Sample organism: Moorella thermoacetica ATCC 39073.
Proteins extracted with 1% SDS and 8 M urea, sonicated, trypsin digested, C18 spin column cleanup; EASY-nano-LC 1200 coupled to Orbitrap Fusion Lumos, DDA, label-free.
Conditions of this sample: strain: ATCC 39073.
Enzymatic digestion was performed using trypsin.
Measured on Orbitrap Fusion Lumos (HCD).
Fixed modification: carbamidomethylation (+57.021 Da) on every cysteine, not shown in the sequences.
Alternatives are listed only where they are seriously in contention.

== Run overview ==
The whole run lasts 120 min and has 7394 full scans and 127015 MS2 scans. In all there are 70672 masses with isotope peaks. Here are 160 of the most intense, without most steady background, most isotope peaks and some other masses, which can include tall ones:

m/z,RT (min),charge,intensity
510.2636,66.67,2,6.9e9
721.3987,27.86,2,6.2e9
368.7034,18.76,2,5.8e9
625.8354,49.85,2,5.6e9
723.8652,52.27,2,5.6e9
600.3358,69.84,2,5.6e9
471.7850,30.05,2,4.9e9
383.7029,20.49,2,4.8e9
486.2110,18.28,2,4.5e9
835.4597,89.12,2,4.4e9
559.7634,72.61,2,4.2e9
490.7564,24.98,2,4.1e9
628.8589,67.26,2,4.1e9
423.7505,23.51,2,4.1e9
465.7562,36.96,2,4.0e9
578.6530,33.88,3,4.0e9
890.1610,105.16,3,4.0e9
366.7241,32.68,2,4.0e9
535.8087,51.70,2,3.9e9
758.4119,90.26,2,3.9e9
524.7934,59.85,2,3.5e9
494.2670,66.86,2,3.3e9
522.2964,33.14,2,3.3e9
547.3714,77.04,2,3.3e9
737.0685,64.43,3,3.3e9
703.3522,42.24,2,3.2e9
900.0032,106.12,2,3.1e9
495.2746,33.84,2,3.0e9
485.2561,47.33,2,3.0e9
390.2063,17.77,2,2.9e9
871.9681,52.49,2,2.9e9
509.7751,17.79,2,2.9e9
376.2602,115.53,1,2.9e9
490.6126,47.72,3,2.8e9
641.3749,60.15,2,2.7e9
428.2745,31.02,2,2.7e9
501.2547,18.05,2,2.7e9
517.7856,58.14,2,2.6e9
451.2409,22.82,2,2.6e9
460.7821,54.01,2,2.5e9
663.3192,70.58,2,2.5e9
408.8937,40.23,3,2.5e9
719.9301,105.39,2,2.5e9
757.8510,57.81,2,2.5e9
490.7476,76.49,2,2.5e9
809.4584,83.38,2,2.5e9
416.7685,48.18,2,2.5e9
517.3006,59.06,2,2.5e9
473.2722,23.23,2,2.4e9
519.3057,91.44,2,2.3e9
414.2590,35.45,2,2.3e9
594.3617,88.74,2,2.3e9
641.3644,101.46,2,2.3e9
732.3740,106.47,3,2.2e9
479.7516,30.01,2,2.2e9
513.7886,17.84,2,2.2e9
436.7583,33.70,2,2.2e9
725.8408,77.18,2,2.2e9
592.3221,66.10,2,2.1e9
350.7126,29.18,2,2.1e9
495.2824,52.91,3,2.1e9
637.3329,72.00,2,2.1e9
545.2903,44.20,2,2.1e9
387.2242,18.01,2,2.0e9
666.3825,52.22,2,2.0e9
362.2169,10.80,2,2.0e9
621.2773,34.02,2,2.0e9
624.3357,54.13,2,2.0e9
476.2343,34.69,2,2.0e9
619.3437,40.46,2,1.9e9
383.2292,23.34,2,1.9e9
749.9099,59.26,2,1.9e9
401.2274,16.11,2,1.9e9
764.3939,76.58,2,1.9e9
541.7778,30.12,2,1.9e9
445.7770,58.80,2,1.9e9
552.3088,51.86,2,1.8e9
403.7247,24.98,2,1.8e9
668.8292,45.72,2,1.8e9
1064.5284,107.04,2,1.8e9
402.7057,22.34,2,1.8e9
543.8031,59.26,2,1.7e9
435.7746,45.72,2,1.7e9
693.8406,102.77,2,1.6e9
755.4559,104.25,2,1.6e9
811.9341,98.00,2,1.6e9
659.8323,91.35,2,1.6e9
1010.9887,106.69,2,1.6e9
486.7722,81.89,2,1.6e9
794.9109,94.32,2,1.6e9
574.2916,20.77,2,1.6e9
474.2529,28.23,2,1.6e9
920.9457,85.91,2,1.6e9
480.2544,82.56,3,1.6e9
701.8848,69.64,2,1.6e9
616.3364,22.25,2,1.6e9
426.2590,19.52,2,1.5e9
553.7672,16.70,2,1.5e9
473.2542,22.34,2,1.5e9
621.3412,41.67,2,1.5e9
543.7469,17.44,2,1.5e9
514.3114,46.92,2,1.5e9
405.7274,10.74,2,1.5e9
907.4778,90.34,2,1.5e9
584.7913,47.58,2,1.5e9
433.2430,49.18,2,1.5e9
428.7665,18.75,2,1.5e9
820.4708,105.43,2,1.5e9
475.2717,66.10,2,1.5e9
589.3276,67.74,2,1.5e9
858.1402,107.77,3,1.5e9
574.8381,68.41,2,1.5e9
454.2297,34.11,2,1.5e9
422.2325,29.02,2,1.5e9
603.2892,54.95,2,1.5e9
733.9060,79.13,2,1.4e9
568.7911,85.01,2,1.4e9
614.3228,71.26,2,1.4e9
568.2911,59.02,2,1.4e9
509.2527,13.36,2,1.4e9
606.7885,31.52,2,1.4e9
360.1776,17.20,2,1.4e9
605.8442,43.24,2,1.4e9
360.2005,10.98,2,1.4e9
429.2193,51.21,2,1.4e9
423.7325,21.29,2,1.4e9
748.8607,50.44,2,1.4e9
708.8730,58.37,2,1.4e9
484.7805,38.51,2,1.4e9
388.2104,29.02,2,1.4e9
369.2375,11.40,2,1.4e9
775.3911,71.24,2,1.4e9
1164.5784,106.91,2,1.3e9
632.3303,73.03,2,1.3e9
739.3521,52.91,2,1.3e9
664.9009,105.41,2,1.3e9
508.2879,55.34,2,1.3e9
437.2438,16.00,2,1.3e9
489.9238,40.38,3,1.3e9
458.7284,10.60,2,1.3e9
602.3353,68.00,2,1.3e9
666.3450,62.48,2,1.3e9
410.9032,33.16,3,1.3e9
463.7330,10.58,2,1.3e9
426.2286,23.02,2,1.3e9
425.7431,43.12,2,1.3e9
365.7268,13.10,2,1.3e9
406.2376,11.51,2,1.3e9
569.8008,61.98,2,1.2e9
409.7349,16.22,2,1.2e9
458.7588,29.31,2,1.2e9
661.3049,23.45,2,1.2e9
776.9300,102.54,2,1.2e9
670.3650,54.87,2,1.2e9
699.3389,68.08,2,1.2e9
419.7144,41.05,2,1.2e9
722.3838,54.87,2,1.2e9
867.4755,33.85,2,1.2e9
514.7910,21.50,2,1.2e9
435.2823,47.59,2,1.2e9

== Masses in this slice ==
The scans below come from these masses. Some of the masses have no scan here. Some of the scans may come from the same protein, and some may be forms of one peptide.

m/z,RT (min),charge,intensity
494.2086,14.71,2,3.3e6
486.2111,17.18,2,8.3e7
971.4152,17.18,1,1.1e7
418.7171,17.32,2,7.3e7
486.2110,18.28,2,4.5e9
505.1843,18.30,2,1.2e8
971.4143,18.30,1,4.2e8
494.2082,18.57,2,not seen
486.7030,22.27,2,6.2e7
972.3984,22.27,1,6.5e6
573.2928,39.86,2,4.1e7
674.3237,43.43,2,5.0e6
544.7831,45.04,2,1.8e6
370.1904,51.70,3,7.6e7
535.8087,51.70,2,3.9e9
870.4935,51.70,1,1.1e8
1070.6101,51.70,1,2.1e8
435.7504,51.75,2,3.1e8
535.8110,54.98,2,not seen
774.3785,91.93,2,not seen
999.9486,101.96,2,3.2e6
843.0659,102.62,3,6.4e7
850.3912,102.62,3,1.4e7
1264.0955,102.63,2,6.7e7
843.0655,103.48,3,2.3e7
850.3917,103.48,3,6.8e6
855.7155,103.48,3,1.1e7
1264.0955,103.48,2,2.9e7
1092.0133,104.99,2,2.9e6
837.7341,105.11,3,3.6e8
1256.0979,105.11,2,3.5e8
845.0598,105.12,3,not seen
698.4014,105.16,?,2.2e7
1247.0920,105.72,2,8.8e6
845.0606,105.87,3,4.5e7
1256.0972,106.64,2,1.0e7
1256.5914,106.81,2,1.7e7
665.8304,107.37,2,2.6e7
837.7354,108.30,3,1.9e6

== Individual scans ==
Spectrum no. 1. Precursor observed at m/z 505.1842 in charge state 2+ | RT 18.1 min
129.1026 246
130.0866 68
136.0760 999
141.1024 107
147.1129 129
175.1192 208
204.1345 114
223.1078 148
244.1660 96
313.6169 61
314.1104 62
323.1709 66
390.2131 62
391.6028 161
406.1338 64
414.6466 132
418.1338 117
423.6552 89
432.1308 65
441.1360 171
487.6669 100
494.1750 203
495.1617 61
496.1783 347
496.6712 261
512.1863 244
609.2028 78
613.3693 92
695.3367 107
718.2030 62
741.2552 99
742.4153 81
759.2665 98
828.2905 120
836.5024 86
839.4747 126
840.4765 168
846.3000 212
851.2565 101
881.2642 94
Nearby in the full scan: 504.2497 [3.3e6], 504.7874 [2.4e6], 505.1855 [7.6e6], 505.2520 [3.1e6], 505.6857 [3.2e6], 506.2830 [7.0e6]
Ranked matches: {"YSDDNMVK plus a calcium ion in place of two protons (+37.947 Da), site not determined": 0.40, "none of these": 0.60}
Assignments:
* 147.11 = y1 +K
* 759.27 = y6
* 846.30 = y7 +S
* 423.66 = y7(2+)
* 129.10 = y1-H2O
* 130.09 = y1-NH3
* 313.62 = y5-H2O(2+)
* 314.11 = y5-NH3(2+)
* 741.26 = y6-H2O
* 828.29 = y7-H2O
* 414.65 = y7-H2O(2+)
* 223.11 = a2
* 496.18 = precursor-H2O(2+)
* 496.67 = precursor-NH3(2+)
* 136.08 = imm(Y)

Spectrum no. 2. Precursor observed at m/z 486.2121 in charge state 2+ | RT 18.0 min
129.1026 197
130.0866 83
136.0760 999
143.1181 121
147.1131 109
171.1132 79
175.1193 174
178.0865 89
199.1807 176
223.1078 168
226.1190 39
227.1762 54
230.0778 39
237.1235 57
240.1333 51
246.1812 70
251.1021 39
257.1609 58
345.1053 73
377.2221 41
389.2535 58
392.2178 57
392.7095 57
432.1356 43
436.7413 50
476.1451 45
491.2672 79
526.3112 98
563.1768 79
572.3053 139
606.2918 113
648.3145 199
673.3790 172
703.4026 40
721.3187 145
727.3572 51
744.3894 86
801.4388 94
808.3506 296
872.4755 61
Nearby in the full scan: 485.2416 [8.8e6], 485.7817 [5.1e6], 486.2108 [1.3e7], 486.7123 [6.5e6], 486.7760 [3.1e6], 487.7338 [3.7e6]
Ranked matches: {"YSDDNMVK": 0.99}
Assignments:
* 147.11 = y1 +K
* 246.18 = y2 +V
* 377.22 = y3 +M
* 491.27 = y4 +N
* 606.29 = y5 +D
* 721.32 = y6 +D
* 808.35 = y7 +S
* 251.10 = b2 +YS
* 129.10 = y1-H2O
* 130.09 = y1-NH3
* 223.11 = a2
* 230.08 = DN internal
* 345.11 = DDN internal
* 432.14 = SDDN internal
* 476.15 = DDNM internal
* 136.08 = imm(Y)

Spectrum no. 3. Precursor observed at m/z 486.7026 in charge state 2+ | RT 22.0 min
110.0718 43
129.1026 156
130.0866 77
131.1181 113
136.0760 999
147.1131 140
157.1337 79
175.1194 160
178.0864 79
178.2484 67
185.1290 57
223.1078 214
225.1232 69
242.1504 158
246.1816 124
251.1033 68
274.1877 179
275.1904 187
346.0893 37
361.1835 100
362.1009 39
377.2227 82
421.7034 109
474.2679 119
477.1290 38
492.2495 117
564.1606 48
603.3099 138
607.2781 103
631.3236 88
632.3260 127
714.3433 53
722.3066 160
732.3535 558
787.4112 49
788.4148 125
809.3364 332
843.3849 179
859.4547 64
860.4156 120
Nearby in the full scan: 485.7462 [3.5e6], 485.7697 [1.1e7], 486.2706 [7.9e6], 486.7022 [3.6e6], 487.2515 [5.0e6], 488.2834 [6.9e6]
Compared with scan 2, this peptide measures about 0.98 Da heavier. Recurring here: that scan's b2, y1, y2 and y3. Shifted by that mass: scan 2's y4 to 492.25, y5 to 607.28, y6 to 722.31, y7 to 809.34.
Ranked matches: {"YSDDN[+0.9840]MVK": 0.99}
Assignments:
* 147.11 = y1 +K
* 246.18 = y2 +V
* 377.22 = y3 +M
* 492.25 = y4 +N[+0.9840]
* 607.28 = y5 +D
* 722.31 = y6 +D
* 809.34 = y7 +S
* 251.10 = b2 +YS
* 129.10 = y1-H2O
* 130.09 = y1-NH3
* 223.11 = a2
* 346.09 = DDN[+0.9840] internal
* 362.10 = DN[+0.9840]M internal
* 477.13 = DDN[+0.9840]M internal
* 136.08 = imm(Y)

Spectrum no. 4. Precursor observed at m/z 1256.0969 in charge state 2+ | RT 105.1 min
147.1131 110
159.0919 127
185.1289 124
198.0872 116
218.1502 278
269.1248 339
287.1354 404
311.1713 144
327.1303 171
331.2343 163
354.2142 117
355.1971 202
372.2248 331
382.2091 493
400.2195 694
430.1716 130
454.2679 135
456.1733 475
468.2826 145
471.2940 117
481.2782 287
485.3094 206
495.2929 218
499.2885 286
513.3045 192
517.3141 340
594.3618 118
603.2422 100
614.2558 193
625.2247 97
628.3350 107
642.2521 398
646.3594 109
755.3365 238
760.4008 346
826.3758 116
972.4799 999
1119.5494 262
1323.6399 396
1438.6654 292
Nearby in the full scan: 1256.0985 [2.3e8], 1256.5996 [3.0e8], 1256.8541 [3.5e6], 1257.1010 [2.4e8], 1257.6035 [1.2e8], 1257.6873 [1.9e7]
Ranked matches: {"IGGTALVENSMDGFFPDNEWIAK": 0.99}
Assignments:
* 147.11 = y1 +K
* 218.15 = y2 +A
* 331.23 = y3 +I
* 517.31 = y4 +W
* 646.36 = y5 +E
* 760.40 = y6 +N
* 972.48 = y8 +PD
* 1119.55 = y9 +F
* 1323.64 = y11 +GF
* 1438.67 = y12 +D
* 400.22 = b5
* 513.30 = b6 +L
* 311.17 = b4-H2O
* 382.21 = b5-H2O
* 495.29 = b6-H2O
* 594.36 = b7-H2O
* 372.22 = a5
* 485.31 = a6
* 185.13 = AL internal
* 287.14 = GGTA internal
* 327.13 = PDN internal
* 430.17 = NEW internal
* 456.17 = PDNE internal
* 642.25 = PDNEW internal
* 755.34 = PDNEWI internal
* 159.09 = imm(W)

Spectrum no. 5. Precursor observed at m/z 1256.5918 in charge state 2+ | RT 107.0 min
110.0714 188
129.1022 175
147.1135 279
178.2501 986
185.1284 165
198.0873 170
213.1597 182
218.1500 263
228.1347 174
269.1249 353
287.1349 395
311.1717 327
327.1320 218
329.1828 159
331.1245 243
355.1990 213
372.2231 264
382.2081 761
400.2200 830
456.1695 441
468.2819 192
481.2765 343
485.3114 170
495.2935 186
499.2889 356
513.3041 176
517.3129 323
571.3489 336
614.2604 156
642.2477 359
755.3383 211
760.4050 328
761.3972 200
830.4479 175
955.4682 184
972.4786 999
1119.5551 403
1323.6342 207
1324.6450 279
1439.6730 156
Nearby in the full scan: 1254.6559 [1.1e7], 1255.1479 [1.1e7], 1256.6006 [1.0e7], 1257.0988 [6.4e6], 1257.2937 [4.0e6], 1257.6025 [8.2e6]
Relative to scan 4, the neutral mass is about 0.99 Da heavier. Recurring here: that scan's b6, y1, y2, y4, y6, y8, y9 and y11.
Ranked matches: {"IGGTALVEN[+0.9840]SMDGFFPDNEWIAK": 0.70, "IGGTALVENSMDGFFPDNEWIAK with an M+1 precursor": 0.10, "none of these": 0.20}
The 1 Da shift has two readings: isotope or deamidation.
Assignments, taking the likeliest candidate:
* 147.11 = y1 +K
* 218.15 = y2 +A
* 517.31 = y4 +WI
* 760.41 = y6 +NE
* 972.48 = y8 +PD
* 1119.56 = y9 +F
* 1323.63 = y11 +GF
* 228.13 = b3 +IGG
* 329.18 = b4 +T
* 400.22 = b5 +A
* 513.30 = b6 +L
* 129.10 = y1-H2O
* 311.17 = b4-H2O
* 382.21 = b5-H2O
* 495.29 = b6-H2O
* 372.22 = a5
* 485.31 = a6
* 185.13 = AL internal
* 213.16 = LV internal
* 287.13 = GGTA internal
* 327.13 = PDN internal
* 755.34 = PDNEWI internal
* 1324.65 = y11 13C

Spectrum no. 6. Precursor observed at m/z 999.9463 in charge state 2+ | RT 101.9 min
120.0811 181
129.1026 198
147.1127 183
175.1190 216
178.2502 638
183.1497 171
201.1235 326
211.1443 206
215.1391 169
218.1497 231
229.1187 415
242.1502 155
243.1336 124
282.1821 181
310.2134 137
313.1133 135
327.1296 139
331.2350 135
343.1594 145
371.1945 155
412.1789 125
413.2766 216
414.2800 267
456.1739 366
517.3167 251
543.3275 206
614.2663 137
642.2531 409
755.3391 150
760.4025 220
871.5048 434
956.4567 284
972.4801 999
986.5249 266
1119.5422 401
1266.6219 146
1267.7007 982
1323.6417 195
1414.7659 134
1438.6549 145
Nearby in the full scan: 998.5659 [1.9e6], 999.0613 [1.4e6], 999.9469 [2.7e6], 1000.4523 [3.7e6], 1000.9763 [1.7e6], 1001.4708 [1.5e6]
Against scan 4, this peptide measures about 512.30 Da lighter. The peaks in common include that scan's y2, y3, y4, y6, y8, y9, y11 and y12.
Ranked matches: {"VENSMDGFFPDNEWIAK": 0.99}
Assignments:
* 147.11 = y1 +K
* 218.15 = y2 +A
* 331.24 = y3 +I
* 517.32 = y4 +W
* 760.40 = y6 +NE
* 972.48 = y8 +PD
* 1119.54 = y9 +F
* 1266.62 = y10 +F
* 1323.64 = y11 +G
* 1438.65 = y12 +D
* 229.12 = b2 +VE
* 343.16 = b3 +N
* 129.10 = y1-H2O
* 412.18 = b4-H2O
* 201.12 = a2
* 327.13 = PDN internal
* 456.17 = PDNE internal
* 642.25 = PDNEW internal
* 755.34 = PDNEWI internal
* 120.08 = imm(F)

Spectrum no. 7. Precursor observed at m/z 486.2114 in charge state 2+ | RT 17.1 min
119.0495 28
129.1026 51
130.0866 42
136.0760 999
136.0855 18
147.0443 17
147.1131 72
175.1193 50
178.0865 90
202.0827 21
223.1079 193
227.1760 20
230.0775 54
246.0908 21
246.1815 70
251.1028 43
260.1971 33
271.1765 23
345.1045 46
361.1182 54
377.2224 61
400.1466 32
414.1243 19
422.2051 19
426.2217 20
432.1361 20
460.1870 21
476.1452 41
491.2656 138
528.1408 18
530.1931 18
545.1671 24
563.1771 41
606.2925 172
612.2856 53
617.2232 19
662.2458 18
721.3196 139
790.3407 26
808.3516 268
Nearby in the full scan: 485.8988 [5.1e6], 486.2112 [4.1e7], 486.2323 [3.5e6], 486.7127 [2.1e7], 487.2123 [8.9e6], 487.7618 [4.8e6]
The same precursor as scan 2. Shared peaks include that scan's b2, y1, y2, y3, y4, y5, y6 and y7.
Ranked matches: {"YSDDNMVK": 0.99}
Assignments:
* 147.11 = y1 +K
* 246.18 = y2 +V
* 377.22 = y3 +M
* 491.27 = y4 +N
* 606.29 = y5 +D
* 721.32 = y6 +D
* 808.35 = y7 +S
* 251.10 = b2 +YS
* 129.10 = y1-H2O
* 130.09 = y1-NH3
* 790.34 = y7-H2O
* 223.11 = a2
* 202.08 = DN-CO internal
* 230.08 = DN internal
* 246.09 = NM internal
* 345.10 = DDN internal
* 361.12 = DNM internal
* 432.14 = SDDN internal
* 460.19 = DNMV internal
* 476.15 = DDNM internal
* 136.08 = imm(Y)

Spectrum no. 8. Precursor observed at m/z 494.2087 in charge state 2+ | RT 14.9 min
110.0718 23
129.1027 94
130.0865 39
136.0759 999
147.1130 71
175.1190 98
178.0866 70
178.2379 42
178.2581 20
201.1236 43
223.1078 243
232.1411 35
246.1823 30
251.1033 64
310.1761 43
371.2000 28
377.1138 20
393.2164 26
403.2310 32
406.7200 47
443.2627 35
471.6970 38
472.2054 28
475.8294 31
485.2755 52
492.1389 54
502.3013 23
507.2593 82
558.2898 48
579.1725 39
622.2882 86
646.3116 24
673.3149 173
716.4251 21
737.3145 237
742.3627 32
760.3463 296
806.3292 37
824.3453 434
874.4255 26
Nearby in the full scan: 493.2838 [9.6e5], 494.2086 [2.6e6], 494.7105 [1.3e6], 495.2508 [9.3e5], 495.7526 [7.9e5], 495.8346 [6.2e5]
Relative to scan 2, the neutral mass is about 15.99 Da heavier. The peaks in common include scan 2's b2, y1 and y2. Shifted by that mass: scan 2's y3 to 393.22, y4 to 507.26, y5 to 622.29, y6 to 737.31, y7 to 824.35.
Ranked matches: {"YSDDNM[+15.9949]VK": 0.99}
Assignments:
* 147.11 = y1 +K
* 246.18 = y2 +V
* 393.22 = y3 +M[+15.9949]
* 507.26 = y4 +N
* 622.29 = y5 +D
* 737.31 = y6 +D
* 824.35 = y7 +S
* 251.10 = b2 +YS
* 129.10 = y1-H2O
* 130.09 = y1-NH3
* 443.26 = y4-CH4SO
* 558.29 = y5-CH4SO
* 673.31 = y6-CH4SO
* 760.35 = y7-CH4SO
* 806.33 = y7-H2O
* 223.11 = a2
* 377.11 = DNM[+15.9949] internal
* 492.14 = DDNM[+15.9949] internal
* 136.08 = imm(Y)

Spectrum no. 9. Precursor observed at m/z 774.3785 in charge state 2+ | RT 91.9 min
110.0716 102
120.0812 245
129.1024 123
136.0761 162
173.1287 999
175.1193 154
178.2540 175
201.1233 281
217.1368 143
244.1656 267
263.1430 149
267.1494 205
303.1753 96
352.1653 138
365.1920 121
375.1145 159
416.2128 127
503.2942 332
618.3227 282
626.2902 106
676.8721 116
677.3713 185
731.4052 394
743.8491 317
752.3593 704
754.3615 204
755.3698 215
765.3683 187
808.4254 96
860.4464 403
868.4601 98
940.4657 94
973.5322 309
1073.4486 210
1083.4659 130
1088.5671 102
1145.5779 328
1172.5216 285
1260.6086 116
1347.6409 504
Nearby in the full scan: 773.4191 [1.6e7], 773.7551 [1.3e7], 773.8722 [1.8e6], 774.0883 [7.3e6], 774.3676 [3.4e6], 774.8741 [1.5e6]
Ranked matches: {"TVSDGDLEIDTVQR": 0.99}
Assignments:
* 175.12 = y1 +R
* 303.18 = y2 +Q
* 503.29 = y4 +TV
* 618.32 = y5 +D
* 731.41 = y6 +I
* 860.45 = y7 +E
* 973.53 = y8 +L
* 1088.57 = y9 +D
* 1145.58 = y10 +G
* 1260.61 = y11 +D
* 1347.64 = y12 +S
* 201.12 = b2 +TV
* 173.13 = a2
* 375.11 = SDGD internal

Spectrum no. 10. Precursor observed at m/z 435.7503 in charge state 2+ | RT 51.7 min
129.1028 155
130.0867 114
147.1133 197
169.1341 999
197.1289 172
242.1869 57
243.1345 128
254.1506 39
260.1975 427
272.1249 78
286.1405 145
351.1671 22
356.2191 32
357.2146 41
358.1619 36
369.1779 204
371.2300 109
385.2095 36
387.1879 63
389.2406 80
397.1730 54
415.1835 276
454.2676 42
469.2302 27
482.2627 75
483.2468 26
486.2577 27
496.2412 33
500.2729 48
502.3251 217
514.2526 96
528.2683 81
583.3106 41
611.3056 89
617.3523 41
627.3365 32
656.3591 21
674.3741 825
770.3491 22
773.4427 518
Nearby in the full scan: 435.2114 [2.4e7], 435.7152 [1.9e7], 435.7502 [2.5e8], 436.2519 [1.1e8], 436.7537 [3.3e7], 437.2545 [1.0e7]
Ranked matches: {"PVGDLELK": 0.99}
Assignments:
* 147.11 = y1 +K
* 260.20 = y2 +L
* 389.24 = y3 +E
* 502.33 = y4 +L
* 617.35 = y5 +D
* 674.37 = y6 +G
* 773.44 = y7 +V
* 197.13 = b2 +PV
* 254.15 = b3 +G
* 369.18 = b4 +D
* 482.26 = b5 +L
* 611.31 = b6 +E
* 129.10 = y1-H2O
* 130.09 = y1-NH3
* 242.19 = y2-H2O
* 371.23 = y3-H2O
* 656.36 = y6-H2O
* 351.17 = b4-H2O
* 169.13 = a2
* 454.27 = a5
* 583.31 = a6
* 243.13 = LE internal
* 272.12 = VGD internal
* 286.14 = GDL internal
* 356.22 = LEL internal
* 358.16 = DLE internal
* 385.21 = VGDL internal
* 415.18 = GDLE internal

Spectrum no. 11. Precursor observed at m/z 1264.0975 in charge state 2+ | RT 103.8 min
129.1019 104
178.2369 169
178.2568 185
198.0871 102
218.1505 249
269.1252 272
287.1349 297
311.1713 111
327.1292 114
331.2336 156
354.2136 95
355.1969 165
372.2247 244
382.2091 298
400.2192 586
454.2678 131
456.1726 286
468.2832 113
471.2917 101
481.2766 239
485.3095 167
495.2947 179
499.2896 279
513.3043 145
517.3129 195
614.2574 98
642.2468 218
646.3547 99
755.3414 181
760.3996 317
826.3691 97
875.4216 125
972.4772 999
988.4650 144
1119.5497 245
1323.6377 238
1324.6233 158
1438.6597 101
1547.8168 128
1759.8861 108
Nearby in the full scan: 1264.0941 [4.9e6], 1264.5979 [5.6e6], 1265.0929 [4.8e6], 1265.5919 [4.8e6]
Against scan 4, this peptide measures about 16.00 Da heavier. Recurring here: scan 4's y3, y4, y5, y6, y8, y9, y11 and y12.
Ranked matches: {"IGGTALVENSM[+15.9949]DGFFPDNEWIAK": 0.99}
Assignments:
* 218.15 = y2 +AK
* 331.23 = y3 +I
* 517.31 = y4 +W
* 646.35 = y5 +E
* 760.40 = y6 +N
* 875.42 = y7 +D
* 972.48 = y8 +P
* 1119.55 = y9 +F
* 1323.64 = y11 +GF
* 1438.66 = y12 +D
* 400.22 = b5
* 513.30 = b6 +L
* 129.10 = y1-H2O
* 311.17 = b4-H2O
* 382.21 = b5-H2O
* 495.29 = b6-H2O
* 372.22 = a5
* 485.31 = a6
* 287.13 = GGTA internal
* 327.13 = PDN internal
* 456.17 = PDNE internal

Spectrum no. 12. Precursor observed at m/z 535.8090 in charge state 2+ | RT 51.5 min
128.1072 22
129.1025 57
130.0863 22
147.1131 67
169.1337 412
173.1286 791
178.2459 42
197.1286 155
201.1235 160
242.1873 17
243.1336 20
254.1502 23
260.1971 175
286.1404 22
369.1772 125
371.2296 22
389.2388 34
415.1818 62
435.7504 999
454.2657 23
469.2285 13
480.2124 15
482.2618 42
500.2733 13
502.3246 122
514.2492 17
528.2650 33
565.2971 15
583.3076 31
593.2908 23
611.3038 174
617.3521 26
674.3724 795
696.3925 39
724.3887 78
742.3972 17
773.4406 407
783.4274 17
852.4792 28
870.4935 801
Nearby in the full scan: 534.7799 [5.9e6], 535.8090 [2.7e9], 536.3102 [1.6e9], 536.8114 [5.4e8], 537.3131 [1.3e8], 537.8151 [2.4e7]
Relative to scan 10, the neutral mass is about 200.12 Da heavier. Shared peaks include scan 10's y1, y2, y3, y4, y5, y6 and y7. Shifted by that mass: scan 10's b3 to 454.27 (b5 here).
Ranked matches: {"TVPVGDLELK": 0.99}
Assignments:
* 147.11 = y1 +K
* 260.20 = y2 +L
* 389.24 = y3 +E
* 502.32 = y4 +L
* 617.35 = y5 +D
* 674.37 = y6 +G
* 773.44 = y7 +V
* 870.49 = y8 +P
* 435.75 = y8(2+)
* 201.12 = b2 +TV
* 454.27 = b5 +PVG
* 129.10 = y1-H2O
* 130.09 = y1-NH3
* 242.19 = y2-H2O
* 371.23 = y3-H2O
* 852.48 = y8-H2O
* 173.13 = a2
* 169.13 = VP-CO internal
* 197.13 = VP internal
* 243.13 = LE internal
* 254.15 = PVG internal
* 286.14 = GDL internal
* 369.18 = PVGD internal
* 415.18 = GDLE internal
* 482.26 = PVGDL internal
* 611.30 = PVGDLE internal

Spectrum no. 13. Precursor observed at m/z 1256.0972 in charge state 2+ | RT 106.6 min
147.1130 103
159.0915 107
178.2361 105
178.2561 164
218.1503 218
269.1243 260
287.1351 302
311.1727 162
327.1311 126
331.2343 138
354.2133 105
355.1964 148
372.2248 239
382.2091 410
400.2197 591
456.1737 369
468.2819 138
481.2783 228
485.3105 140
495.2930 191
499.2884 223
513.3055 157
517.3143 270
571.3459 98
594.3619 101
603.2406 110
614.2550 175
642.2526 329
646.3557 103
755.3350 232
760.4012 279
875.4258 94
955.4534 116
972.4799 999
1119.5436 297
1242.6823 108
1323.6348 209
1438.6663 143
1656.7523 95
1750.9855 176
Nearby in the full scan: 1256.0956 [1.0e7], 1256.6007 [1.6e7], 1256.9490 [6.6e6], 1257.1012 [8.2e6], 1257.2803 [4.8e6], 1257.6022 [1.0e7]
Same precursor as scan 4, but 2 min later. Recurring here: that scan's y3, y4, y5, y6, y8, y9, y11 and y12.
Ranked matches: {"IGGTALVENSMDGFFPDNEWIAK": 0.99}
Assignments:
* 147.11 = y1 +K
* 218.15 = y2 +A
* 331.23 = y3 +I
* 517.31 = y4 +W
* 646.36 = y5 +E
* 760.40 = y6 +N
* 875.43 = y7 +D
* 972.48 = y8 +P
* 1119.54 = y9 +F
* 1323.63 = y11 +GF
* 1438.67 = y12 +D
* 1656.75 = y14 +SM
* 400.22 = b5
* 513.31 = b6 +L
* 955.45 = y8-NH3
* 311.17 = b4-H2O
* 382.21 = b5-H2O
* 495.29 = b6-H2O
* 594.36 = b7-H2O
* 372.22 = a5
* 485.31 = a6
* 287.14 = GGTA internal
* 327.13 = PDN internal
* 456.17 = PDNE internal
* 642.25 = PDNEW internal
* 755.34 = PDNEWI internal
* 159.09 = imm(W)

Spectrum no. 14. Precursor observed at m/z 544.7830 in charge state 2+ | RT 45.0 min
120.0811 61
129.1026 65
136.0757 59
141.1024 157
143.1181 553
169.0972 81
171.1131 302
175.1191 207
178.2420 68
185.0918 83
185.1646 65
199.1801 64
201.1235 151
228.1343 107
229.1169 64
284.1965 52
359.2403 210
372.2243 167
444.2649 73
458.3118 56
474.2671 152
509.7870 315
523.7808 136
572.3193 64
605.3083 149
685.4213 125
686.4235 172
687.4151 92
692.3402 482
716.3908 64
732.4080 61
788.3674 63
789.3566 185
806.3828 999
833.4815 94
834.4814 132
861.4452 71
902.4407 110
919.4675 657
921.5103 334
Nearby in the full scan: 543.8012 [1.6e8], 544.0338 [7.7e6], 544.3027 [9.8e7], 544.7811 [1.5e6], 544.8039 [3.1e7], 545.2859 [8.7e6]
Ranked matches: unknown

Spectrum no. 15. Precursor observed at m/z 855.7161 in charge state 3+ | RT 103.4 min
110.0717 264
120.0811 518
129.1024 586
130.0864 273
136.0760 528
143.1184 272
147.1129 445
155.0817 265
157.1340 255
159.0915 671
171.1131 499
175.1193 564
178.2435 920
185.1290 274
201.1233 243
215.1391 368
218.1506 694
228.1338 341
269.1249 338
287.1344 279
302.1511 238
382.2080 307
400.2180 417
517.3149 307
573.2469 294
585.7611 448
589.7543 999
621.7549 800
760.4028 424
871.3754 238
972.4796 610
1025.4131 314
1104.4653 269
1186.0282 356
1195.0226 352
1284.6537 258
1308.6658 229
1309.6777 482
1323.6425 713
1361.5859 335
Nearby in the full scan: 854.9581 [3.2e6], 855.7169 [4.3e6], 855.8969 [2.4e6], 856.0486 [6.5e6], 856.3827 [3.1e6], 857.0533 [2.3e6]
Ranked matches: {"IGGTALVENSM[+15.9949]DGFFPDNEWIAK, carrying a calcium ion in place of two protons (+37.947 Da) at an undetermined site": 0.40, "none of these": 0.60}
Assignments:
* 147.11 = y1 +K
* 218.15 = y2 +A
* 517.31 = y4 +WI
* 760.40 = y6 +NE
* 972.48 = y8 +PD
* 1323.64 = y11 +GFF
* 171.11 = b2 +IG
* 228.13 = b3 +G
* 400.22 = b5 +TA
* 129.10 = y1-H2O
* 130.09 = y1-NH3
* 201.12 = y2-NH3
* 382.21 = b5-H2O
* 143.12 = a2
* 287.13 = GGTA internal
* 120.08 = imm(F)
* 159.09 = imm(W)

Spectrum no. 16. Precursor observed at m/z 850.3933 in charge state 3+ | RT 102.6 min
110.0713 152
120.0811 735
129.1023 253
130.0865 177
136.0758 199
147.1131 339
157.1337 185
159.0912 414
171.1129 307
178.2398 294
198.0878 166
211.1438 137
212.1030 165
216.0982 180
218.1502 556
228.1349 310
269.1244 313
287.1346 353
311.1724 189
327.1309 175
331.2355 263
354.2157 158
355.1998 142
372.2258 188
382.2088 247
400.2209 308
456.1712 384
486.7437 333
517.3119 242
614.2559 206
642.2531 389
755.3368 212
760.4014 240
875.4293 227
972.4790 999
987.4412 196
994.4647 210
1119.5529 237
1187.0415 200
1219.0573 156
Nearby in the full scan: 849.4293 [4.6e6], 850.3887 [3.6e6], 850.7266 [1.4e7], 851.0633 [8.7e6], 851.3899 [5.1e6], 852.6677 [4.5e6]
Against scan 11, the neutral mass is about 21.98 Da heavier. Recurring here: that scan's b5, y2, y3, y4, y6, y7, y8 and y9.
Ranked matches: {"IGGTALVENSM[+15.9949]DGFFPDNEWIAK with a sodium ion in place of a proton (+21.982 Da) (unlocalised)": 0.90}
Assignments:
* 147.11 = y1 +K
* 218.15 = y2 +A
* 331.24 = y3 +I
* 517.31 = y4 +W
* 760.40 = y6 +NE
* 875.43 = y7 +D
* 972.48 = y8 +P
* 486.74 = y8(2+)
* 1119.55 = y9 +F
* 171.11 = b2 +IG
* 228.13 = b3 +G
* 400.22 = b5 +TA
* 129.10 = y1-H2O
* 130.09 = y1-NH3
* 311.17 = b4-H2O
* 382.21 = b5-H2O
* 372.23 = a5
* 198.09 = GGT-H2O internal
* 216.10 = GGT internal
* 287.13 = GGTA internal
* 327.13 = PDN internal
* 456.17 = PDNE internal
* 642.25 = PDNEW internal
* 755.34 = PDNEWI internal
* 120.08 = imm(F)
* 159.09 = imm(W)

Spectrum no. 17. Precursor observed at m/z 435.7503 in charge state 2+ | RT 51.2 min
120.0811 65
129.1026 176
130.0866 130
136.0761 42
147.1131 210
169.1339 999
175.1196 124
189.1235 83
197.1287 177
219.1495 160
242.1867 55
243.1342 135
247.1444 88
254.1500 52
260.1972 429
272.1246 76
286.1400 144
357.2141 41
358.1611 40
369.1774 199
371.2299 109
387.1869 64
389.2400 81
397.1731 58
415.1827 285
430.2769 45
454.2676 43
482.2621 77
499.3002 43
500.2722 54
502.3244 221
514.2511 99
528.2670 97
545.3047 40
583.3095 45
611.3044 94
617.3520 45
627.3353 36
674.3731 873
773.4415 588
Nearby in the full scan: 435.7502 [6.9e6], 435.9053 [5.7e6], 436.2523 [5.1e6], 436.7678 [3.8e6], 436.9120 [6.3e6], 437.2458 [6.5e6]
Same precursor as scan 10 and at about the same time. Shared peaks include that scan's b6, y1, y2, y3, y4, y5, y6 and y7.
Ranked matches: {"PVGDLELK": 0.99}
Assignments:
* 147.11 = y1 +K
* 260.20 = y2 +L
* 389.24 = y3 +E
* 502.32 = y4 +L
* 617.35 = y5 +D
* 674.37 = y6 +G
* 773.44 = y7 +V
* 197.13 = b2 +PV
* 254.15 = b3 +G
* 369.18 = b4 +D
* 482.26 = b5 +L
* 611.30 = b6 +E
* 129.10 = y1-H2O
* 130.09 = y1-NH3
* 242.19 = y2-H2O
* 371.23 = y3-H2O
* 169.13 = a2
* 454.27 = a5
* 583.31 = a6
* 243.13 = LE internal
* 272.12 = VGD internal
* 286.14 = GDL internal
* 358.16 = DLE internal
* 415.18 = GDLE internal

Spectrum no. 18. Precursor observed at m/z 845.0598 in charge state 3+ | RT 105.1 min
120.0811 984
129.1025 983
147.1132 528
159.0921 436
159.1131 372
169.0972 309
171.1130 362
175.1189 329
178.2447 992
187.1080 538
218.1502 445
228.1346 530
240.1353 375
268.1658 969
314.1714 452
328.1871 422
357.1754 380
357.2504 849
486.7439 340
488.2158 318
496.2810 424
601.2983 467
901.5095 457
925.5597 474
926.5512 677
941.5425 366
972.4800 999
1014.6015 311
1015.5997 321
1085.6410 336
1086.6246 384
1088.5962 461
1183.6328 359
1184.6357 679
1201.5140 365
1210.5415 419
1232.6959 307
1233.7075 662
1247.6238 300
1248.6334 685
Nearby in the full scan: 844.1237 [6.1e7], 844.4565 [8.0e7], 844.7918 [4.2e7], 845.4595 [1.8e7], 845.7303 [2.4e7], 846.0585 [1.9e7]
Ranked matches: {"IGGTALVENSMDGFFPDNEWIAK, carrying a sodium ion in place of a proton (+21.982 Da) at an undetermined site": 0.40, "none of these": 0.60}
Assignments:
* 147.11 = y1 +K
* 218.15 = y2 +A
* 972.48 = y8
* 486.74 = y8(2+)
* 171.11 = b2 +IG
* 228.13 = b3 +G
* 1210.54 = b12
* 129.10 = y1-H2O
* 120.08 = imm(F)
* 159.09 = imm(W)

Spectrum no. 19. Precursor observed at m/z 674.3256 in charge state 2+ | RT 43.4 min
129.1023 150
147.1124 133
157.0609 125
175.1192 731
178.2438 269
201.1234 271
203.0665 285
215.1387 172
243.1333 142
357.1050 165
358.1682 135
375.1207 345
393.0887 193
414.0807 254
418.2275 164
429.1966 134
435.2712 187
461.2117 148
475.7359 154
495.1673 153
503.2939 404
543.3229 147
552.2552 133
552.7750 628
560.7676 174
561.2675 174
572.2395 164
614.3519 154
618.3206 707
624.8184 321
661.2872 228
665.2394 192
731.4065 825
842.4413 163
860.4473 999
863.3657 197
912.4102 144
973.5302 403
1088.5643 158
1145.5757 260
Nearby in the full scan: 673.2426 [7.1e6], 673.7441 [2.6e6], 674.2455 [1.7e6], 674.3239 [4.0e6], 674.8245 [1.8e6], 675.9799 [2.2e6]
Against scan 9, this peptide measures about 200.11 Da lighter. The peaks in common include that scan's y1, y4, y5, y6, y7, y8, y9 and y10.
Ranked matches: {"SDGDLEIDTVQR": 0.99}
Assignments:
* 175.12 = y1 +R
* 503.29 = y4 +TVQ
* 618.32 = y5 +D
* 731.41 = y6 +I
* 860.45 = y7 +E
* 973.53 = y8 +L
* 1088.56 = y9 +D
* 1145.58 = y10 +G
* 203.07 = b2 +SD
* 842.44 = y7-H2O
* 357.11 = b4-H2O
* 201.12 = TV internal
* 215.14 = LE-CO internal
* 243.13 = LE internal

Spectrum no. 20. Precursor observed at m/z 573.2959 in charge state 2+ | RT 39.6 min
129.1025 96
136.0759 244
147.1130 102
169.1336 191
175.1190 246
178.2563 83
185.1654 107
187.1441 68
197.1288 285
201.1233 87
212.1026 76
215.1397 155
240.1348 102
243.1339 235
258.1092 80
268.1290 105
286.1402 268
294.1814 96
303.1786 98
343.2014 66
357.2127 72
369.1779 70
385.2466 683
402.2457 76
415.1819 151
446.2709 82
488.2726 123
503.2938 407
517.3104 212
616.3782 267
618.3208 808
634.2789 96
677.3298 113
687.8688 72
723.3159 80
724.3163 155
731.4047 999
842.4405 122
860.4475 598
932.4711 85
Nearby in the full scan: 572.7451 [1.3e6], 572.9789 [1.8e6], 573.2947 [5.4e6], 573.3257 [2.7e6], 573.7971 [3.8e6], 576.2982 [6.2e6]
Against scan 19, this peptide measures about 202.06 Da lighter. Shared peaks include that scan's y1, y4, y5, y6 and y7.
Ranked matches: {"GDLEIDTVQR": 0.99}
Assignments:
* 175.12 = y1 +R
* 303.18 = y2 +Q
* 402.25 = y3 +V
* 503.29 = y4 +T
* 618.32 = y5 +D
* 731.40 = y6 +I
* 860.45 = y7 +E
* 286.14 = b3 +GDL
* 415.18 = b4 +E
* 842.44 = y7-H2O
* 268.13 = b3-H2O
* 201.12 = TV internal
* 215.14 = LE-CO internal
* 243.13 = LE internal

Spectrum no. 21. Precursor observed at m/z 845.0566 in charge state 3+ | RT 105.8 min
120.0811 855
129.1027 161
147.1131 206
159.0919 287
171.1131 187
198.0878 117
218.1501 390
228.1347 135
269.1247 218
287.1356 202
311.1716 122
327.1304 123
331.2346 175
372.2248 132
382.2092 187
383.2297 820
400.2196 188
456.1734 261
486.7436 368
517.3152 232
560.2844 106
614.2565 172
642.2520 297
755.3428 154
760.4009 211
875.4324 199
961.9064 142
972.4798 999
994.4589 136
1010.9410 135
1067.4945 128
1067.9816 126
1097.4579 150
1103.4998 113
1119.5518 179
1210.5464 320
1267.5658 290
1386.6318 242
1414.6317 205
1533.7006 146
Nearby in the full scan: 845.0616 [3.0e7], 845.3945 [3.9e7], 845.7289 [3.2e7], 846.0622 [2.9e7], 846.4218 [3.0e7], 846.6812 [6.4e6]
Relative to scan 16, this peptide measures about 16.01 Da lighter. Recurring here: scan 16's y2, y3, y4, y6, y7, y8, y8(2+) and y9.
Ranked matches: {"IGGTALVENSMDGFFPDNEWIAK with a sodium ion in place of a proton (+21.982 Da) (unlocalised)": 0.90}
Assignments:
* 147.11 = y1 +K
* 218.15 = y2 +A
* 331.23 = y3 +I
* 517.32 = y4 +W
* 760.40 = y6 +NE
* 875.43 = y7 +D
* 972.48 = y8 +P
* 486.74 = y8(2+)
* 1119.55 = y9 +F
* 560.28 = y9(2+)
* 1010.94 = y17(2+)
* 171.11 = b2 +IG
* 228.13 = b3 +G
* 400.22 = b5 +TA
* 1210.55 = b12
* 1267.57 = b13 +G
* 1414.63 = b14 +F
* 129.10 = y1-H2O
* 311.17 = b4-H2O
* 382.21 = b5-H2O
* 372.22 = a5
* 1386.63 = a14
* 287.14 = GGTA internal
* 327.13 = PDN internal
* 456.17 = PDNE internal
* 642.25 = PDNEW internal
* 755.34 = PDNEWI internal
* 120.08 = imm(F)
* 159.09 = imm(W)

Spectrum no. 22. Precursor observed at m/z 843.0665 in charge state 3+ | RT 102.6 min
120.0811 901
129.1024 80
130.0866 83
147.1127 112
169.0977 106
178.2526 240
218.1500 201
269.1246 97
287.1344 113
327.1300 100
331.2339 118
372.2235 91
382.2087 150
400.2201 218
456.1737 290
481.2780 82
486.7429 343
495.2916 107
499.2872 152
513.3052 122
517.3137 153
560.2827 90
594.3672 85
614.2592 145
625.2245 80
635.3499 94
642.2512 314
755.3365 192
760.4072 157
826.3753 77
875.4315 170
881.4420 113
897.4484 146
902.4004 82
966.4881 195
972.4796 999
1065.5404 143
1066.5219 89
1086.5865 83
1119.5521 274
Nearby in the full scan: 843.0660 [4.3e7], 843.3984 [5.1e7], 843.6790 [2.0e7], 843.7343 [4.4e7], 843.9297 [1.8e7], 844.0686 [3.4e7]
Same neutral mass as scan 11, at another charge. Shared peaks include scan 11's b6, y2, y3, y4, y6, y7, y8 and y9.
Ranked matches: {"IGGTALVENSM[+15.9949]DGFFPDNEWIAK": 0.90}
Assignments:
* 147.11 = y1 +K
* 218.15 = y2 +A
* 331.23 = y3 +I
* 517.31 = y4 +W
* 760.41 = y6 +NE
* 875.43 = y7 +D
* 972.48 = y8 +P
* 486.74 = y8(2+)
* 1119.55 = y9 +F
* 560.28 = y9(2+)
* 400.22 = b5
* 513.31 = b6 +L
* 129.10 = y1-H2O
* 130.09 = y1-NH3
* 382.21 = b5-H2O
* 495.29 = b6-H2O
* 594.37 = b7-H2O
* 372.22 = a5
* 287.13 = GGTA internal
* 327.13 = PDN internal
* 456.17 = PDNE internal
* 642.25 = PDNEW internal
* 755.34 = PDNEWI internal
* 120.08 = imm(F)

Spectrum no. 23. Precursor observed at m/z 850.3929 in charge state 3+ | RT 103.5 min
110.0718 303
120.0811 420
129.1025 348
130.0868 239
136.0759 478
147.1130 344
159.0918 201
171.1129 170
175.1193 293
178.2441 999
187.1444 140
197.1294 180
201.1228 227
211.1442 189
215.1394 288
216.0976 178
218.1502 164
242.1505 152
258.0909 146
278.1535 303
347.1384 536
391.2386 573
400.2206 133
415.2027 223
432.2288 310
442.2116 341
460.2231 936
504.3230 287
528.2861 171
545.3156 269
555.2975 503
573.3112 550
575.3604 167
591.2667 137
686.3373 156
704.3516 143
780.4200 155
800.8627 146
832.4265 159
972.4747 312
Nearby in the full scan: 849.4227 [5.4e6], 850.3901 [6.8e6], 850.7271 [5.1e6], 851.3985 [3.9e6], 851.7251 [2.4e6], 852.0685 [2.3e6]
Ranked matches: {"IGGTALVENSM[+15.9949]DGFFPDNEWIAK with a sodium ion in place of a proton (+21.982 Da) (unlocalised)": 0.40, "none of these": 0.60}
Assignments:
* 147.11 = y1 +K
* 218.15 = y2 +A
* 972.47 = y8
* 171.11 = b2 +IG
* 400.22 = b5 +GTA
* 129.10 = y1-H2O
* 130.09 = y1-NH3
* 201.12 = y2-NH3
* 120.08 = imm(F)
* 159.09 = imm(W)

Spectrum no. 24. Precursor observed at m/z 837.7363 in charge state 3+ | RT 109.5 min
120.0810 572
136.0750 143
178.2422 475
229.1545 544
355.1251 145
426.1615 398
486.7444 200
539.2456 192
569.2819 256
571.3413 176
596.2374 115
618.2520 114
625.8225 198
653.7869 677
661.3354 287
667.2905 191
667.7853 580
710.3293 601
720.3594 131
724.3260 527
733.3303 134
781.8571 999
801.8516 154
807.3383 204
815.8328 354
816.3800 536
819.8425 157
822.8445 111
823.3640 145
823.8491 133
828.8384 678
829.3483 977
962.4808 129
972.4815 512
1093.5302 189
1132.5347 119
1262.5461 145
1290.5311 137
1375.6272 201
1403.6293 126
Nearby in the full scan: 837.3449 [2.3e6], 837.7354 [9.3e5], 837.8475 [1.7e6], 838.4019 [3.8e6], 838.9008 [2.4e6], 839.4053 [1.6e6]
Ranked matches: {"IGGTALVENSMDGFFPDNEWIAK": 0.60, "YGGFYYVESGGQVWTCRLRGR": 0.05, "none of these": 0.35}
More than one sequence is compatible with the scan.
Assignments, taking the likeliest candidate:
* 972.48 = y8
* 486.74 = y8(2+)
* 1375.63 = b14-NH3
* 120.08 = imm(F)

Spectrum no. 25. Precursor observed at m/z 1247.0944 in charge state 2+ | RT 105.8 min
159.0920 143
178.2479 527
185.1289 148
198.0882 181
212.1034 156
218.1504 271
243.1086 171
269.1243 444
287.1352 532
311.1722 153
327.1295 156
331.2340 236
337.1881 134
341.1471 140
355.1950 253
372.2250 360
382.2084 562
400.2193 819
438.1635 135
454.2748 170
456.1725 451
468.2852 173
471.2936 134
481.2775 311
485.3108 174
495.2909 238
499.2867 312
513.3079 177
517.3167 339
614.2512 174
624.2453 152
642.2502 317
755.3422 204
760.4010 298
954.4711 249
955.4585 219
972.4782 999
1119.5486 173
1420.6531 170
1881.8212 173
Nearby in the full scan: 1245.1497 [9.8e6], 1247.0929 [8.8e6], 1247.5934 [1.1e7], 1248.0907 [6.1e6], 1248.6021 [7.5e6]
Ranked matches: not identified

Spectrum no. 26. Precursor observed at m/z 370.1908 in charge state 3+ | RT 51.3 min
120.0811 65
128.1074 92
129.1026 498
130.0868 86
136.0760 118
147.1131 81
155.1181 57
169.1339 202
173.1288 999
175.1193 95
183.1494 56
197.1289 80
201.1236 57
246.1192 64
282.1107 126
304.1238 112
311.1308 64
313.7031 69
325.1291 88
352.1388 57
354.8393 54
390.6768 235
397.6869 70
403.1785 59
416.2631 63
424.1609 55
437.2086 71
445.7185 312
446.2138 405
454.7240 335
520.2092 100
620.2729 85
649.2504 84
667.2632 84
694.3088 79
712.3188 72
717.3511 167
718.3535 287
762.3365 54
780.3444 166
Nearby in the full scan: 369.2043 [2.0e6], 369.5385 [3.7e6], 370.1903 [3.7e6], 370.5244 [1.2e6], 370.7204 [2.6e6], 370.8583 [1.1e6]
Ranked matches: {"TVPVGDLELK + a calcium ion in place of two protons (+37.947 Da) (site open)": 0.40, "none of these": 0.60}
Assignments:
* 147.11 = y1 +K
* 712.32 = y6
* 454.72 = y8(2+) +PV
* 201.12 = b2 +TV
* 129.10 = y1-H2O
* 130.09 = y1-NH3
* 694.31 = y6-H2O
* 397.69 = y7-NH3(2+)
* 445.72 = y8-H2O(2+)
* 446.21 = y8-NH3(2+)
* 173.13 = a2
* 169.13 = VP-CO internal
* 197.13 = VP internal
* 520.21 = PVGD[+37.9469]L internal
* 649.25 = PVGD[+37.9469]LE internal

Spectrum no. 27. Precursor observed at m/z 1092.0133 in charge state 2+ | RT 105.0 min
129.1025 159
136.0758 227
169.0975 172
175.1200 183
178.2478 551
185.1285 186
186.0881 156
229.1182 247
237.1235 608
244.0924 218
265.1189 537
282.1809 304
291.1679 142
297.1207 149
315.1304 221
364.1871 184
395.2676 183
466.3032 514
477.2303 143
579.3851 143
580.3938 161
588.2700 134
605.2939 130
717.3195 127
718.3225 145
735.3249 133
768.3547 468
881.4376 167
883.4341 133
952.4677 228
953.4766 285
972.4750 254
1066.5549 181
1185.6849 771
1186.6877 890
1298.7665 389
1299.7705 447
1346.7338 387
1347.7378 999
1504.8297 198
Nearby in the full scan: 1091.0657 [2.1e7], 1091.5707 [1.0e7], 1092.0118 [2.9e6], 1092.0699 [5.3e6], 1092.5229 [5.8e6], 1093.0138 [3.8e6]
Ranked matches: {"ALVENSMDGFFPDNEWIAK": 0.50, "none of these": 0.50}
Assignments:
* 972.48 = y8
* 185.13 = b2 +AL
* 129.10 = y1-H2O

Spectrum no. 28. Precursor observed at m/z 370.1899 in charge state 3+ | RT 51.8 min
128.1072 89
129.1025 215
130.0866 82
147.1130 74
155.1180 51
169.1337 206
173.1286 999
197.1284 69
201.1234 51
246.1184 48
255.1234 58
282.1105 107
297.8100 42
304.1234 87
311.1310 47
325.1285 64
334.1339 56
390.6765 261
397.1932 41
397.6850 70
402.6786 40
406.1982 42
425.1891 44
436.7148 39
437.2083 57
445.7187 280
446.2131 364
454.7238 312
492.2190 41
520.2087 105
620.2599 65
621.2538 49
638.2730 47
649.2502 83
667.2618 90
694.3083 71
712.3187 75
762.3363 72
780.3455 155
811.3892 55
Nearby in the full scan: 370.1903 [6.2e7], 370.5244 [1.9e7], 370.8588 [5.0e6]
Ranked matches: {"TVPVGDLELK + a calcium ion in place of two protons (+37.947 Da) (site open)": 0.40, "none of these": 0.60}
Assignments:
* 147.11 = y1 +K
* 712.32 = y6
* 811.39 = y7 +V
* 406.20 = y7(2+)
* 454.72 = y8(2+) +P
* 201.12 = b2 +TV
* 129.10 = y1-H2O
* 130.09 = y1-NH3
* 638.27 = y5-NH3
* 694.31 = y6-H2O
* 397.19 = y7-H2O(2+)
* 397.69 = y7-NH3(2+)
* 445.72 = y8-H2O(2+)
* 446.21 = y8-NH3(2+)
* 173.13 = a2
* 169.13 = VP-CO internal
* 197.13 = VP internal
* 649.25 = PVGDLE[+37.9469] internal

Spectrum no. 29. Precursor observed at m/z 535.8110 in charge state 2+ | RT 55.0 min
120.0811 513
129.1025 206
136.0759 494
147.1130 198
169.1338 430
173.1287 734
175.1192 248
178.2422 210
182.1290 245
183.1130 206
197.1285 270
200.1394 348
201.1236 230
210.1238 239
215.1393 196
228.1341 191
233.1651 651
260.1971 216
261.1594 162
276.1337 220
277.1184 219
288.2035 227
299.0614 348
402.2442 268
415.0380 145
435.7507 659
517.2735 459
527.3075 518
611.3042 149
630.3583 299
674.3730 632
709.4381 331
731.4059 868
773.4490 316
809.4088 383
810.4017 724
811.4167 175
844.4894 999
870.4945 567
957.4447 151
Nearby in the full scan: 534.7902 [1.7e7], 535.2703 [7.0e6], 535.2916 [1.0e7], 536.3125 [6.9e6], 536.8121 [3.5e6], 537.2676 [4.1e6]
The same precursor as scan 12, but 3 min later. The peaks in common include that scan's b2, y1, y2, y6, y8 and y8(2+).
Ranked matches: {"TVPVGDLELK": 0.99}
Assignments:
* 147.11 = y1 +K
* 260.20 = y2 +L
* 674.37 = y6
* 870.49 = y8 +PV
* 435.75 = y8(2+)
* 201.12 = b2 +TV
* 811.42 = b8
* 129.10 = y1-H2O
* 183.11 = b2-H2O
* 173.13 = a2
* 611.30 = PVGDLE internal

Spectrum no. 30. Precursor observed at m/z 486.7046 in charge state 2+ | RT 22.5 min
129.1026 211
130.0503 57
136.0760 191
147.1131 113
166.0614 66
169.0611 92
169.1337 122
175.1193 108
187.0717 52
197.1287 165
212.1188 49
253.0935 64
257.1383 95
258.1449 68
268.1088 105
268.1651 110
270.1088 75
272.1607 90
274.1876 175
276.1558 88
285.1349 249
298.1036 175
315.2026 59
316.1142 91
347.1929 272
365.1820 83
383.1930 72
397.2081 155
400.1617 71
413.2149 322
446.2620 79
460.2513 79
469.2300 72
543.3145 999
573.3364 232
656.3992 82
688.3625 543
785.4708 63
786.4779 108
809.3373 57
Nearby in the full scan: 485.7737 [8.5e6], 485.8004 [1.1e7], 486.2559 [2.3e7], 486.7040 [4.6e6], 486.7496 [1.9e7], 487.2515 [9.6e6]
Ranked matches: {"YSDDN[+0.9840]MVK": 0.45, "none of these": 0.55}
Assignments:
* 147.11 = y1 +K
* 809.34 = y7
* 129.10 = y1-H2O
* 136.08 = imm(Y)

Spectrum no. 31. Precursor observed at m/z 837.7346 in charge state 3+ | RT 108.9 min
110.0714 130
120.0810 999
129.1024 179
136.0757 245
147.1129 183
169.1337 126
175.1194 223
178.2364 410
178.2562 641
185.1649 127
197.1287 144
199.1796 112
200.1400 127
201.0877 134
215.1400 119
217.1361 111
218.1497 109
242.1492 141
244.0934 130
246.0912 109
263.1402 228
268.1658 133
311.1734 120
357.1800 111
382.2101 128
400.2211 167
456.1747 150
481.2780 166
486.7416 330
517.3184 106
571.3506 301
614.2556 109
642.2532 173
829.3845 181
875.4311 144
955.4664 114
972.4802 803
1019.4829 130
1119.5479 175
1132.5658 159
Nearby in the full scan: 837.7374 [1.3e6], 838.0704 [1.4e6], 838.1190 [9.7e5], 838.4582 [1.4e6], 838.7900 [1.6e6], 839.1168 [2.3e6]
Same neutral mass as scan 13, at another charge, but 2 min later. Recurring here: scan 13's b5, y1, y2, y4, y7, y8 and y9.
Ranked matches: {"IGGTALVENSMDGFFPDNEWIAK": 0.90}
Assignments:
* 147.11 = y1 +K
* 218.15 = y2 +A
* 517.32 = y4 +WI
* 875.43 = y7 +DNE
* 972.48 = y8 +P
* 486.74 = y8(2+)
* 1119.55 = y9 +F
* 400.22 = b5
* 129.10 = y1-H2O
* 955.47 = y8-NH3
* 311.17 = b4-H2O
* 382.21 = b5-H2O
* 200.14 = a3
* 244.09 = EN internal
* 456.17 = PDNE internal
* 642.25 = PDNEW internal
* 120.08 = imm(F)

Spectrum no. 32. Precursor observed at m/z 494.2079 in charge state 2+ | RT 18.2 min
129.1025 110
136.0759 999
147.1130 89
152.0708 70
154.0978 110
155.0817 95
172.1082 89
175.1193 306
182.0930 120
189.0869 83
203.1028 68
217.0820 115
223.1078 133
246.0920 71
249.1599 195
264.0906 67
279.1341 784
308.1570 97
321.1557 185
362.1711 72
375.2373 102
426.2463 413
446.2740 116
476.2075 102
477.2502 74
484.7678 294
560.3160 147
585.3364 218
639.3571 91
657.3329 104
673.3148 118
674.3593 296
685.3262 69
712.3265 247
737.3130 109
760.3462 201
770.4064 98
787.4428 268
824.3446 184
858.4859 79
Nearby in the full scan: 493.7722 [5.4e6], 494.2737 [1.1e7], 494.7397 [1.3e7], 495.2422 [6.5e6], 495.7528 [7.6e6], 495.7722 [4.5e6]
The same precursor as scan 8, but 3 min later. The peaks in common include scan 8's y1, y6 and y7.
Ranked matches: {"YSDDNM[+15.9949]VK": 0.90}
Assignments:
* 147.11 = y1 +K
* 737.31 = y6
* 824.34 = y7 +S
* 129.10 = y1-H2O
* 673.31 = y6-CH4SO
* 760.35 = y7-CH4SO
* 223.11 = a2
* 136.08 = imm(Y)

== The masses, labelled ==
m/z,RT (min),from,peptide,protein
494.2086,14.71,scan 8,YSDDNM[+15.9949]VK,Copper amine oxidase-like protein (Q2RG10)
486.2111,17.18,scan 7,YSDDNMVK,Copper amine oxidase-like protein (Q2RG10)
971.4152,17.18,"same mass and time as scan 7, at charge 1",YSDDNMVK,Copper amine oxidase-like protein (Q2RG10)
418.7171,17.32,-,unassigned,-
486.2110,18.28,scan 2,YSDDNMVK,Copper amine oxidase-like protein (Q2RG10)
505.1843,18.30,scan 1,"YSDDNMVK plus a calcium ion in place of two protons (+37.947 Da), site not determined (only a guess)","Copper amine oxidase-like protein (Q2RG10), if the peptide is right"
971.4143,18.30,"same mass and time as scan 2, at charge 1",YSDDNMVK,Copper amine oxidase-like protein (Q2RG10)
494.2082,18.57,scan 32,YSDDNM[+15.9949]VK,Copper amine oxidase-like protein (Q2RG10)
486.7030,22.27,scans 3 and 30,YSDDN[+0.9840]MVK,Copper amine oxidase-like protein (Q2RG10)
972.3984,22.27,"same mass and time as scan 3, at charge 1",YSDDN[+0.9840]MVK,Copper amine oxidase-like protein (Q2RG10)
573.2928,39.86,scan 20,GDLEIDTVQR,Copper amine oxidase-like protein (Q2RG10)
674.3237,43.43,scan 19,SDGDLEIDTVQR,Copper amine oxidase-like protein (Q2RG10)
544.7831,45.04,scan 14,unassigned,-
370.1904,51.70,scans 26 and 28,"TVPVGDLELK and a calcium ion in place of two protons (+37.947 Da), position not fixed by the fragments (only a guess)","Copper amine oxidase-like protein (Q2RG10), if the peptide is right"
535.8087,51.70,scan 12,TVPVGDLELK,Copper amine oxidase-like protein (Q2RG10)
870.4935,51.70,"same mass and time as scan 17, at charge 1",PVGDLELK,Copper amine oxidase-like protein (Q2RG10)
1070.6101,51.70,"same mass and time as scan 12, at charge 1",TVPVGDLELK,Copper amine oxidase-like protein (Q2RG10)
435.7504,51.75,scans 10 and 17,PVGDLELK,Copper amine oxidase-like protein (Q2RG10)
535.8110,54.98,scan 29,TVPVGDLELK,Copper amine oxidase-like protein (Q2RG10)
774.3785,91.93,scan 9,TVSDGDLEIDTVQR,Copper amine oxidase-like protein (Q2RG10)
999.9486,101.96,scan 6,VENSMDGFFPDNEWIAK,Copper amine oxidase-like protein (Q2RG10)
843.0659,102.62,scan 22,IGGTALVENSM[+15.9949]DGFFPDNEWIAK,Copper amine oxidase-like protein (Q2RG10)
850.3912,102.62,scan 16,"IGGTALVENSM[+15.9949]DGFFPDNEWIAK and a sodium ion in place of a proton (+21.982 Da), position not fixed by the fragments",Copper amine oxidase-like protein (Q2RG10)
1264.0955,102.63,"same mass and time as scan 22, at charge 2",IGGTALVENSM[+15.9949]DGFFPDNEWIAK,Copper amine oxidase-like protein (Q2RG10)
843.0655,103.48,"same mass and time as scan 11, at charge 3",IGGTALVENSM[+15.9949]DGFFPDNEWIAK,Copper amine oxidase-like protein (Q2RG10)
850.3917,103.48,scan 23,"IGGTALVENSM[+15.9949]DGFFPDNEWIAK, carrying a sodium ion in place of a proton (+21.982 Da) at an undetermined site (only a guess)","Copper amine oxidase-like protein (Q2RG10), if the peptide is right"
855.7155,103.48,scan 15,IGGTALVENSM[+15.9949]DGFFPDNEWIAK with a calcium ion in place of two protons (+37.947 Da) (unlocalised) (only a guess),"Copper amine oxidase-like protein (Q2RG10), if the peptide is right"
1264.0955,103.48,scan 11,IGGTALVENSM[+15.9949]DGFFPDNEWIAK,Copper amine oxidase-like protein (Q2RG10)
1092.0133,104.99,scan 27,ALVENSMDGFFPDNEWIAK (only a guess),"Copper amine oxidase-like protein (Q2RG10), if the peptide is right"
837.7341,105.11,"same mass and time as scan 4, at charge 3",IGGTALVENSMDGFFPDNEWIAK,Copper amine oxidase-like protein (Q2RG10)
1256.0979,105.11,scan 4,IGGTALVENSMDGFFPDNEWIAK,Copper amine oxidase-like protein (Q2RG10)
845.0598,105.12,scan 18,"IGGTALVENSMDGFFPDNEWIAK and a sodium ion in place of a proton (+21.982 Da), position not fixed by the fragments (only a guess)","Copper amine oxidase-like protein (Q2RG10), if the peptide is right"
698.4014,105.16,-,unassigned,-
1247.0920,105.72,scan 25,unassigned,-
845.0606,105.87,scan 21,"IGGTALVENSMDGFFPDNEWIAK, carrying a sodium ion in place of a proton (+21.982 Da) at an undetermined site",Copper amine oxidase-like protein (Q2RG10)
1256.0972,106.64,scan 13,IGGTALVENSMDGFFPDNEWIAK,Copper amine oxidase-like protein (Q2RG10)
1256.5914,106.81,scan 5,IGGTALVEN[+0.9840]SMDGFFPDNEWIAK (uncertain),"Copper amine oxidase-like protein (Q2RG10), if the peptide is right"
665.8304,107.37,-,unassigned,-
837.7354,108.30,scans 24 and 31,IGGTALVENSMDGFFPDNEWIAK,Copper amine oxidase-like protein (Q2RG10)

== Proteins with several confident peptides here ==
- Scans 2, 3, 4, 6, 7, 8, 9, 10, 11, 12, 13, 16, 17, 19, 20, 21, 22, 29, 31 and 32: 8 peptides of Copper amine oxidase-like protein (Moth_2343, Q2RG10). These scans cover residues 532-553 and 578-610 of its 751 residues. Scans 1, 5, 15, 18, 23, 24, 26, 27, 28 and 30 may belong here too.